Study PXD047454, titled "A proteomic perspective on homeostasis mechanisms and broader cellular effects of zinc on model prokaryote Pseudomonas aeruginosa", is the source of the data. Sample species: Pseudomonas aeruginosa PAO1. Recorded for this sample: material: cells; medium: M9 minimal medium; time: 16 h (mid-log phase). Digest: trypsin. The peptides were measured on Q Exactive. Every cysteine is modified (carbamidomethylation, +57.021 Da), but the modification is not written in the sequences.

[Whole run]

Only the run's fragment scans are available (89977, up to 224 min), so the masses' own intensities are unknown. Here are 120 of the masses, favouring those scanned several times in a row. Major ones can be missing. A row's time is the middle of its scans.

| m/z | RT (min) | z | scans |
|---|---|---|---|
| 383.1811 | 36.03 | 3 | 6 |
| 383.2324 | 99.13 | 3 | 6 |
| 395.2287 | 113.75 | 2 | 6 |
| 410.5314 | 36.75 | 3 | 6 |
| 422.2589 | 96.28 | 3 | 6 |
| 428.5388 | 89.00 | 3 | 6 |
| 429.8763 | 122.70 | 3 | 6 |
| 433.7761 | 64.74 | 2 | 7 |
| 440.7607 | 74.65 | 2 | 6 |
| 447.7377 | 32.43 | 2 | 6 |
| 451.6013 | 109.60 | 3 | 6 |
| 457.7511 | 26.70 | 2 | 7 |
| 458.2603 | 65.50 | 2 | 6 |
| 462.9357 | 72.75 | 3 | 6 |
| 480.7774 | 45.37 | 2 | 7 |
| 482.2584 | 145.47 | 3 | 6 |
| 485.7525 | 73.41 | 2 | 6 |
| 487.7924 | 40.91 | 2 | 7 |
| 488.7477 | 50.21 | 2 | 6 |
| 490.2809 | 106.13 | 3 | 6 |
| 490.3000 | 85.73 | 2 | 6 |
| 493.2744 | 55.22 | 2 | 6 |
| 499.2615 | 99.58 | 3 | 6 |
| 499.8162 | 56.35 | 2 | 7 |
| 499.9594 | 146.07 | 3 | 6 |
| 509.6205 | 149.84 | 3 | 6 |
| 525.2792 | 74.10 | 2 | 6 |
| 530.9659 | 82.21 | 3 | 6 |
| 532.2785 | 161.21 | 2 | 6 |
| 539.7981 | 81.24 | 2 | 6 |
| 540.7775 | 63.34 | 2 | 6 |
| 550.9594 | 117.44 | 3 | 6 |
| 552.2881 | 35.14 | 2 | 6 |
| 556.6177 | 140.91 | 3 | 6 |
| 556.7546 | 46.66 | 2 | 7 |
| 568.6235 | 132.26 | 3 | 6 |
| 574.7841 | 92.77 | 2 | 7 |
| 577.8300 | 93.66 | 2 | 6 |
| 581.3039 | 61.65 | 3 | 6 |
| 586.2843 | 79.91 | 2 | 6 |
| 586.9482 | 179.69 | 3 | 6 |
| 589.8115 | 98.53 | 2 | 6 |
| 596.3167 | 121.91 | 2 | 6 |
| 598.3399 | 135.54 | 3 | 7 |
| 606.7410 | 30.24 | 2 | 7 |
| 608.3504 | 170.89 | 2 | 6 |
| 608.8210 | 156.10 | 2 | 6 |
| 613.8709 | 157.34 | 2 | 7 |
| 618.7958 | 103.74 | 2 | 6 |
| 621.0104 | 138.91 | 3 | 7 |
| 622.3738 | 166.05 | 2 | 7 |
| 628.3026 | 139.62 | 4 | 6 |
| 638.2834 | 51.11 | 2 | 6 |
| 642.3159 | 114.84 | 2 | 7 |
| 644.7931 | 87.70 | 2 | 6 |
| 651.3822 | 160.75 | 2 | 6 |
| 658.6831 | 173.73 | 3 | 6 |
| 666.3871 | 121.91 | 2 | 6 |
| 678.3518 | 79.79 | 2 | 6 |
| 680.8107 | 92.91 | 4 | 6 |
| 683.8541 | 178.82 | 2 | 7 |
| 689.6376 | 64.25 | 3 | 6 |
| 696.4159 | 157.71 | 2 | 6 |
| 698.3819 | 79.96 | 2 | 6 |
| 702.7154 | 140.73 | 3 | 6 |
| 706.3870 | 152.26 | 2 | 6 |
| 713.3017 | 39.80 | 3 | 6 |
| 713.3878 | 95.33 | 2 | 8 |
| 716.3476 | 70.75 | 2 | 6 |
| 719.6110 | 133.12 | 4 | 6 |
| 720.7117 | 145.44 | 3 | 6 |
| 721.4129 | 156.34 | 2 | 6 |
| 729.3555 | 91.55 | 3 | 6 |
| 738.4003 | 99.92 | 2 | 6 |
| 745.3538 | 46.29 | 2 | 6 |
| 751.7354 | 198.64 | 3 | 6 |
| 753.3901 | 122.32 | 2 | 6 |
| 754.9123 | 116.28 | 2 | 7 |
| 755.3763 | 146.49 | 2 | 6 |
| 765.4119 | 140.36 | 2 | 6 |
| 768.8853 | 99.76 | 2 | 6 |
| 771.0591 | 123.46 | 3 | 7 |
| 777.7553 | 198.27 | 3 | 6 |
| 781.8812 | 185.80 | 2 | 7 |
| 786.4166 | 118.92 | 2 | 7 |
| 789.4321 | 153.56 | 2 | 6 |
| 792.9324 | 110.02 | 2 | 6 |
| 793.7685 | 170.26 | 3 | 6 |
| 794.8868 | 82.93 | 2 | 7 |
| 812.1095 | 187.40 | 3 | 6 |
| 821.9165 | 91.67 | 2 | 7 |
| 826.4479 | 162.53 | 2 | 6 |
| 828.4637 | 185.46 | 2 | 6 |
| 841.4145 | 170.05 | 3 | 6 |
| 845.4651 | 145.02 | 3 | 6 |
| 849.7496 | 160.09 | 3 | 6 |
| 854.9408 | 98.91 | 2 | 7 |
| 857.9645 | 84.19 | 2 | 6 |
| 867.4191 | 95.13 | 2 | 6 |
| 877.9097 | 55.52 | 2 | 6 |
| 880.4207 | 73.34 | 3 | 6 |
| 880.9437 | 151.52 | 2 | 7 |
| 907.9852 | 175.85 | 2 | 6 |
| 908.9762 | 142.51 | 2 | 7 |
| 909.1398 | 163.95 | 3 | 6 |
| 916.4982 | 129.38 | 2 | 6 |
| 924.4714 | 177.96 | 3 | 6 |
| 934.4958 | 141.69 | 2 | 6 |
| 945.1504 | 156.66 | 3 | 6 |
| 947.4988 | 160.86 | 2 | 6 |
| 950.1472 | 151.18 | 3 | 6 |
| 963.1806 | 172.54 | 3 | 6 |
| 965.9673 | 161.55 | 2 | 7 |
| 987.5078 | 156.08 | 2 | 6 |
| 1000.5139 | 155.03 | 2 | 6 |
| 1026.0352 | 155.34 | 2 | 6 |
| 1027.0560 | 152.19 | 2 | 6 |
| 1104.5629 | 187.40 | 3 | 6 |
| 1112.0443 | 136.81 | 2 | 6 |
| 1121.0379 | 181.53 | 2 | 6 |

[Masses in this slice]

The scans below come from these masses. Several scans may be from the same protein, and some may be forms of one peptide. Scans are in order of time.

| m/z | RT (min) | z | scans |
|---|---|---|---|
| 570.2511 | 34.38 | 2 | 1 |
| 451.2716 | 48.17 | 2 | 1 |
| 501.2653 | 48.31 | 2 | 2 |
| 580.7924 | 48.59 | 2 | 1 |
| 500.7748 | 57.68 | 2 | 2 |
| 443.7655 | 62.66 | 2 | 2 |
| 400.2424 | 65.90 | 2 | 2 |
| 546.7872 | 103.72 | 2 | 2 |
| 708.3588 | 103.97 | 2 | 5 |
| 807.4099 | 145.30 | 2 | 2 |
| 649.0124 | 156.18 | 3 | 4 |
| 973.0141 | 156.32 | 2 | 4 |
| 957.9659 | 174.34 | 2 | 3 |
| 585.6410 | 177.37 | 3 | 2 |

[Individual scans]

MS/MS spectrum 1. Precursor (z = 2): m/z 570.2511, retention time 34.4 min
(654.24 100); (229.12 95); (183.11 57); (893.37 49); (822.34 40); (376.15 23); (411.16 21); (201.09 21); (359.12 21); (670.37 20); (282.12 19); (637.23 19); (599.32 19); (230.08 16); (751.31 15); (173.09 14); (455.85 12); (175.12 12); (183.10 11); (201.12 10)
Sequences that fit: {"SGHENEPAAEV": "99%"}
Protein: Flotillin family protein (PA3729, Q9HXR3)
Assignments: {"173.09": "int(AE-CO)", "201.09": "int(AE)", "229.12": "y2-H2O", "282.12": "b3", "376.15": "b7++", "411.16": "b4", "654.24": "b6", "822.34": "b8", "893.37": "b9"}

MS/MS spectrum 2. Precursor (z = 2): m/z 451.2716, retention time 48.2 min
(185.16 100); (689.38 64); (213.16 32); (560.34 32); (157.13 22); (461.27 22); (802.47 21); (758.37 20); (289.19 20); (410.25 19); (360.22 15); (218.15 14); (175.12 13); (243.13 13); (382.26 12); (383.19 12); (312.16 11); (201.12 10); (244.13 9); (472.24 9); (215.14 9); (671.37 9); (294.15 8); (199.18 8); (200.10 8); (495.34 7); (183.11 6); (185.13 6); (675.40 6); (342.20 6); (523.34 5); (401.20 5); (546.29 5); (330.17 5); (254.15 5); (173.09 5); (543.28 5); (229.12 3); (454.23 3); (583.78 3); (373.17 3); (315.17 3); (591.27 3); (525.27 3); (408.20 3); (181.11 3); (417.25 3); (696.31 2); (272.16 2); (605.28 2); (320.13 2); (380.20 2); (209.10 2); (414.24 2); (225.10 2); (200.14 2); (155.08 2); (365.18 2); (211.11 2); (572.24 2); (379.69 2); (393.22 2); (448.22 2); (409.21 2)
Sequences that fit: {"VLEVTAAAK": "99%"}
Protein: Flotillin family protein (PA3729, Q9HXR3)
Assignments: {"155.08": "int(TA-H2O)", "173.09": "int(TA)", "185.16": "a2", "200.14": "y2-H2O", "201.12": "y2-NH3", "211.11": "int(EV-H2O)", "213.16": "b2", "215.14": "int(LE-CO)", "218.15": "y2", "229.12": "int(EV)", "243.13": "int(LE)", "244.13": "int(TAA)", "272.16": "y3-NH3", "289.19": "y3", "312.16": "int(EVT-H2O)", "315.17": "int(TAAA)", "330.17": "int(EVT)", "342.20": "b3", "360.22": "y4", "401.20": "int(EVTA)", "461.27": "y5", "560.34": "y6", "671.37": "y7-H2O", "689.38": "y7", "802.47": "y8"}

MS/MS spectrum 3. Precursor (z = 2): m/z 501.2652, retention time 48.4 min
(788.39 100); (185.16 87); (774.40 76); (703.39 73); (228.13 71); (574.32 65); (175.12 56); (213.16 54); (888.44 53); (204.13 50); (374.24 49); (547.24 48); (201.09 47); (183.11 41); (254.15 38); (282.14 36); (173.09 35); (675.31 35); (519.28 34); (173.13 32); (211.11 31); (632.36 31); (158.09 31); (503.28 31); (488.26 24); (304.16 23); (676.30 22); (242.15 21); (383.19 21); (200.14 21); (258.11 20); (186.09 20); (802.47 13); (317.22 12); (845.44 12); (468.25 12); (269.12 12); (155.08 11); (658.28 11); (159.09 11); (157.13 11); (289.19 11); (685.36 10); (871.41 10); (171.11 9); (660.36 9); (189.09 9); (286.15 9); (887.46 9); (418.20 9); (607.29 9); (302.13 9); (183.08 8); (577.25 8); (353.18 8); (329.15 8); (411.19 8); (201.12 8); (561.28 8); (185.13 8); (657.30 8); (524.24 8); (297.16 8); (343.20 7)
Sequences that fit: {"LNAEAEGLGK": "99%"}
Protein: Flotillin family protein (PA3729, Q9HXR3)
Assignments: {"200.14": "a2", "204.13": "y2", "211.11": "b2-NH3", "228.13": "b2", "258.11": "int(AEG)", "282.14": "b3-NH3", "317.22": "y3", "374.24": "y4", "411.19": "b4-NH3", "503.28": "y5", "574.32": "y6", "685.36": "y7-H2O", "774.40": "y8", "871.41": "y9-NH3", "888.44": "y9"}
Likely also present: EAVALTEAAK/2 at m/z 501.78, with b2 201.09, y3 289.19, y5 519.28, y6 632.36, y8 802.47

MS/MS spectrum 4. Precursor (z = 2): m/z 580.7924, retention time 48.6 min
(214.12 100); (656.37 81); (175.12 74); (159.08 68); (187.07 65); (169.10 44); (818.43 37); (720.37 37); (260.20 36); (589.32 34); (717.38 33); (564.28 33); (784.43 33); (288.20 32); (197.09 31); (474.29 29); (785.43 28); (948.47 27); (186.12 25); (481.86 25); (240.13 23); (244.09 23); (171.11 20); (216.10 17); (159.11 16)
Sequences that fit: {"VNETQDDVLK": "99%"}
Protein: Flotillin family protein (PA3729, Q9HXR3)
Assignments: {"186.12": "a2", "197.09": "b2-NH3", "214.12": "b2", "260.20": "y2", "474.29": "y4", "589.32": "y5", "717.38": "y6", "818.43": "y7"}

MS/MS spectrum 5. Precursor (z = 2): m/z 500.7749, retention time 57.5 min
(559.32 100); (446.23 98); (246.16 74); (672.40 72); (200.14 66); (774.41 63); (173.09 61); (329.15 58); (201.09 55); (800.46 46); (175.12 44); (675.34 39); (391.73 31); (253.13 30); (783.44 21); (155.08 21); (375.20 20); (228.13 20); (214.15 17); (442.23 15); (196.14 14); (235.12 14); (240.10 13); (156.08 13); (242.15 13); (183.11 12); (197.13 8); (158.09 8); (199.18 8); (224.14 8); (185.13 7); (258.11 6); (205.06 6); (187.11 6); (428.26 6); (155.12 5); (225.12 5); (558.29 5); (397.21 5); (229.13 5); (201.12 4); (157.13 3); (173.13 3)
Sequences that fit: {"AEQLIAEAR": "99%"}
Protein: Flotillin family protein (PA3729, Q9HXR3)
Assignments: {"157.13": "int(IA-CO)", "158.09": "y1-NH3", "173.09": "a2", "175.12": "y1", "185.13": "int(IA)", "201.09": "b2", "214.15": "int(QL-CO)", "229.13": "y2-NH3", "240.10": "int(EQ-H2O)", "242.15": "int(QL)", "246.16": "y2", "258.11": "int(EQ)", "329.15": "b3", "375.20": "y3", "391.73": "y7-H2O++", "442.23": "b4", "446.23": "y4", "559.32": "y5", "672.40": "y6", "783.44": "y7-NH3", "800.46": "y7"}

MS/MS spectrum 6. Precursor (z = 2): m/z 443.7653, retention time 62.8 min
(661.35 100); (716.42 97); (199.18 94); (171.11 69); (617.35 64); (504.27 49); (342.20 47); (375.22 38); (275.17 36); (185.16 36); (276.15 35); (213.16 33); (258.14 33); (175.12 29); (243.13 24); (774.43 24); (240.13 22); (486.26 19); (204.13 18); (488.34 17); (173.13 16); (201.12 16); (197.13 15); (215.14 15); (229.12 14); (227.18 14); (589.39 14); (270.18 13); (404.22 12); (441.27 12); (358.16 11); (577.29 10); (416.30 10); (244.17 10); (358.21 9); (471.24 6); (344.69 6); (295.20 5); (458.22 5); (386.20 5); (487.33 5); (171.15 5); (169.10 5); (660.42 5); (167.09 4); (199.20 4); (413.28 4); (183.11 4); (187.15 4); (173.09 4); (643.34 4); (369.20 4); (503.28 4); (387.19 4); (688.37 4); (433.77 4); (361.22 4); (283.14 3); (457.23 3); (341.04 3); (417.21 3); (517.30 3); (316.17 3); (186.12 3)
Sequences that fit: {"AVVIEVEK": "99%"}
Protein: Flotillin family protein (PA3729, Q9HXR3)
Assignments: {"171.11": "b2", "258.14": "y2-H2O", "270.18": "b3", "276.15": "y2", "342.20": "int(VIE)", "358.16": "int(EVE)", "375.22": "y3", "441.27": "int(VVIE)", "471.24": "int(IEVE)", "486.26": "y4-H2O", "504.27": "y4", "617.35": "y5", "716.42": "y6"}

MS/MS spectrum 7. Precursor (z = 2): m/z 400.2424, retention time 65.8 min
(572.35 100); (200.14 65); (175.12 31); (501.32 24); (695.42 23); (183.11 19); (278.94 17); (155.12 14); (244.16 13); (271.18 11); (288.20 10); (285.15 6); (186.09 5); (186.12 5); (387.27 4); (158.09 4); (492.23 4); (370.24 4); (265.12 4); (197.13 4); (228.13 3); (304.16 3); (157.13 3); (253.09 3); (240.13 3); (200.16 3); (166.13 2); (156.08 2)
Sequences that fit: {"NIANVIR": "99%"}
Protein: Flotillin family protein (PA3729, Q9HXR3)
Assignments: {"158.09": "y1-NH3", "175.12": "y1", "186.09": "int(AN)", "200.14": "a2", "228.13": "b2", "271.18": "a3", "285.15": "int(ANV)", "288.20": "y2", "370.24": "y3-NH3", "387.27": "y3", "501.32": "y4", "572.35": "y5"}

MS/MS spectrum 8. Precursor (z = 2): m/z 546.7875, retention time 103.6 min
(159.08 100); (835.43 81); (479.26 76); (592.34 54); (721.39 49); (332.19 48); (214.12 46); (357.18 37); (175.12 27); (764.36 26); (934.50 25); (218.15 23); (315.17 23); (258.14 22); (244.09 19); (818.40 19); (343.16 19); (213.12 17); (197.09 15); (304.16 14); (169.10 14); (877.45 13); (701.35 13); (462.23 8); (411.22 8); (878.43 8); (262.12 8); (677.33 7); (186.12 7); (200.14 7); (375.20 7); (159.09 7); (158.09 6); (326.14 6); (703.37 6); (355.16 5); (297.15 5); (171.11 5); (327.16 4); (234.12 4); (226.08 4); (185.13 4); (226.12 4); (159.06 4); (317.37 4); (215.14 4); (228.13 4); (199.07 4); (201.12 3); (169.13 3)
Sequences that fit: {"SAVNELFNAK": "99%"}
Protein: Flotillin family protein (PA3729, Q9HXR3)
Assignments: {"159.08": "b2", "171.11": "int(AV)", "186.12": "int(VN-CO)", "200.14": "y2-H2O", "201.12": "y2-NH3", "214.12": "int(VN)", "218.15": "y2", "226.08": "int(NE-H2O)", "234.12": "int(FN-CO)", "244.09": "int(NE)", "258.14": "b3", "262.12": "int(FN)", "315.17": "y3-NH3", "332.19": "y3", "343.16": "int(VNE)", "355.16": "b4-NH3", "357.18": "int(NEL)", "375.20": "int(LFN)", "462.23": "y4-NH3", "479.26": "y4", "592.34": "y5", "721.39": "y6", "818.40": "y7-NH3", "835.43": "y7", "934.50": "y8"}

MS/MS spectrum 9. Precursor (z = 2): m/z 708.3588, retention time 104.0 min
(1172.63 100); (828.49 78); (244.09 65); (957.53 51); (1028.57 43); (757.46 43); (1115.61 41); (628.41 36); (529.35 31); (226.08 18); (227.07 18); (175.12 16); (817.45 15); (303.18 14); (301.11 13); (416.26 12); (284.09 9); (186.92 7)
Sequences that fit: {"DQGSAEAEVLLQR": "99%"}
Protein: Flotillin family protein (PA3729, Q9HXR3)
Assignments: {"175.12": "y1", "226.08": "b2-H2O", "227.07": "b2-NH3", "244.09": "b2", "284.09": "b3-NH3", "301.11": "b3", "303.18": "y2", "416.26": "y3", "529.35": "y4", "628.41": "y5", "757.46": "y6", "828.49": "y7", "957.53": "y8", "1028.57": "y9", "1115.61": "y10", "1172.63": "y11"}

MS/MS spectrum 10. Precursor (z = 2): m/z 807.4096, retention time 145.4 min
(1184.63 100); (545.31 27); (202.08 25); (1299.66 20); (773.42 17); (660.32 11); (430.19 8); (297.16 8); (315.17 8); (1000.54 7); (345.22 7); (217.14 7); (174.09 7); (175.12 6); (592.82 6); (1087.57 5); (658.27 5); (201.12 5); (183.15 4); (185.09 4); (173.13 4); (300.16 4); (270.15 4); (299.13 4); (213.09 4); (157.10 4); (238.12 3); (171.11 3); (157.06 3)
Sequences that fit: {"NSLDPSNILDAEGIR": "99%"}
Protein: Flotillin family protein (PA3729, Q9HXR3)
Assignments: {"157.10": "int(PS-CO)", "171.11": "int(GI)", "173.13": "int(SL-CO)", "174.09": "a2", "175.12": "y1", "185.09": "int(PS)", "201.12": "int(SL)", "202.08": "b2", "213.09": "int(DP)", "297.16": "b3-H2O", "300.16": "int(LDA)", "315.17": "b3", "345.22": "y3", "430.19": "b4", "545.31": "y5", "592.82": "y11++", "773.42": "y7", "1000.54": "y9", "1087.57": "y10", "1184.63": "y11", "1299.66": "y12"}

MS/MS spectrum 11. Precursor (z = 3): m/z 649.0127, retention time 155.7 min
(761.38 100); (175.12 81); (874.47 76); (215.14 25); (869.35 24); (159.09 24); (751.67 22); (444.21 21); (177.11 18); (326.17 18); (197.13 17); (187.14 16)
Sequences that fit: {"ITELTATQNVITNELER": "90%"}
Protein: Flotillin family protein (PA3729, Q9HXR3)
Assignments: {"175.12": "y1", "187.14": "a2", "197.13": "b2-H2O", "215.14": "b2", "326.17": "b3-H2O", "761.38": "y6", "874.47": "y7"}

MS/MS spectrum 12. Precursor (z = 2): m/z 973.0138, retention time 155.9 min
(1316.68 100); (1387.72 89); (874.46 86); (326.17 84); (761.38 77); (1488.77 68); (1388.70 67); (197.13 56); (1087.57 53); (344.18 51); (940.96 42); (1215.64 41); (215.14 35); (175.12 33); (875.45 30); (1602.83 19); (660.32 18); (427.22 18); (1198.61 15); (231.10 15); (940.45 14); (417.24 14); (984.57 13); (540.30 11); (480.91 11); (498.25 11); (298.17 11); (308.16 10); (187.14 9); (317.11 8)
Same neutral mass as scan 11, in a different charge state and at about the same time. Shared peaks include scan 11's b2, y1, y6 and y7.
Sequences that fit: {"ITELTATQNVITNELER": "99%"}
Protein: Flotillin family protein (PA3729, Q9HXR3)
Assignments: {"175.12": "y1", "187.14": "a2", "197.13": "b2-H2O", "215.14": "b2", "231.10": "int(TE)", "326.17": "b3-H2O", "344.18": "b3", "417.24": "y3", "540.30": "b5-H2O", "660.32": "y5", "761.38": "y6", "874.46": "y7", "1087.57": "y9", "1198.61": "y10-NH3", "1215.64": "y10", "1316.68": "y11", "1387.72": "y12", "1488.77": "y13"}

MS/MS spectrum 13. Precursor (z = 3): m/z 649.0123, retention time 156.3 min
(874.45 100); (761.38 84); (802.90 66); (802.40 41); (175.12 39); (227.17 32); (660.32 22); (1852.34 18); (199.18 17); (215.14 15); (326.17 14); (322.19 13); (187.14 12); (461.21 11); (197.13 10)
Same precursor as scan 11. Recurring here: that scan's b2, y1, y6 and y7.
Sequences that fit: {"ITELTATQNVITNELER": "90%"}
Protein: Flotillin family protein (PA3729, Q9HXR3)
Assignments: {"175.12": "y1", "187.14": "a2", "197.13": "b2-H2O", "215.14": "b2", "326.17": "b3-H2O", "660.32": "y5", "761.38": "y6", "874.45": "y7"}

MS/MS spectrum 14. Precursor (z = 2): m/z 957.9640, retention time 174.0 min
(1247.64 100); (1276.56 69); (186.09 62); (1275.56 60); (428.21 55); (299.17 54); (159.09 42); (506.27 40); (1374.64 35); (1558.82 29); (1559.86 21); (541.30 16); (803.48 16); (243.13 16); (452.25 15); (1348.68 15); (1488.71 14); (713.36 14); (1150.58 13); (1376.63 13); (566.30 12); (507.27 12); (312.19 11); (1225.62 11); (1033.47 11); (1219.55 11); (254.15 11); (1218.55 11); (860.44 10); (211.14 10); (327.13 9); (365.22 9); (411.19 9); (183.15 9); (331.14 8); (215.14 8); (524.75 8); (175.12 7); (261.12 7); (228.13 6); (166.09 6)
Sequences that fit: {"ANIEIVGGEGDFFNSFAK": "99%"}
Protein: Flotillin family protein (PA3729, Q9HXR3)
Assignments: {"186.09": "b2", "215.14": "int(IE-CO)", "228.13": "int(NI)", "243.13": "int(IE)", "299.17": "b3", "365.22": "y3", "411.19": "b4-NH3", "428.21": "b4", "452.25": "y4", "541.30": "b5", "566.30": "y5", "713.36": "y6", "860.44": "y7", "1218.55": "y11", "1219.55": "y11 M+1", "1275.56": "y12", "1276.56": "y12 M+1", "1374.64": "y13"}

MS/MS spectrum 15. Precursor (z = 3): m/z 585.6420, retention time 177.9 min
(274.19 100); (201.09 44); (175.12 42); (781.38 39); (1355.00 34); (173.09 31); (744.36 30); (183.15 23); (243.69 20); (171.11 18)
Sequences that fit: {"AEQARIQAQQEIDVR": "50%", "other": "50%"}
Protein: Flotillin family protein (PA3729, Q9HXR3), if the peptide is right
Assignments: {"173.09": "a2", "175.12": "y1", "201.09": "b2", "274.19": "y2"}

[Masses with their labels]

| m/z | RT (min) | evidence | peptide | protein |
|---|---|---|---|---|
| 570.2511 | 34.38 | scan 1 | SGHENEPAAEV | Flotillin family protein (Q9HXR3) |
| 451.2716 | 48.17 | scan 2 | VLEVTAAAK | Flotillin family protein (Q9HXR3) |
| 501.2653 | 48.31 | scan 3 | LNAEAEGLGK | Flotillin family protein (Q9HXR3) |
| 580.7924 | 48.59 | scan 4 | VNETQDDVLK | Flotillin family protein (Q9HXR3) |
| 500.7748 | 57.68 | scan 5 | AEQLIAEAR | Flotillin family protein (Q9HXR3) |
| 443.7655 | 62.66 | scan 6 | AVVIEVEK | Flotillin family protein (Q9HXR3) |
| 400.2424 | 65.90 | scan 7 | NIANVIR | Flotillin family protein (Q9HXR3) |
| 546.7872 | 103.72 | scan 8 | SAVNELFNAK | Flotillin family protein (Q9HXR3) |
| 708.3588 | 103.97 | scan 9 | DQGSAEAEVLLQR | Flotillin family protein (Q9HXR3) |
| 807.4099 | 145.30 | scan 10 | NSLDPSNILDAEGIR | Flotillin family protein (Q9HXR3) |
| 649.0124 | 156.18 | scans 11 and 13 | ITELTATQNVITNELER | Flotillin family protein (Q9HXR3) |
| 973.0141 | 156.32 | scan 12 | ITELTATQNVITNELER | Flotillin family protein (Q9HXR3) |
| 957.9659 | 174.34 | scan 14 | ANIEIVGGEGDFFNSFAK | Flotillin family protein (Q9HXR3) |
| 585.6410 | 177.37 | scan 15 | AEQARIQAQQEIDVR (uncertain) | Flotillin family protein (Q9HXR3), if the peptide is right |

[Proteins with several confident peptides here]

- Scans 1, 2, 3, 4, 5, 6, 7, 8, 9, 10, 11, 12, 13 and 14: 12 peptides of Flotillin family protein (PA3729, Q9HXR3). These scans cover residues 103-112, 126-135, 190-204, 206-222, 311-318, 351-357, 461-469, 481-489, 544-566, 620-637 and 678-688 of its 688 residues. Scan 15 may belong here too.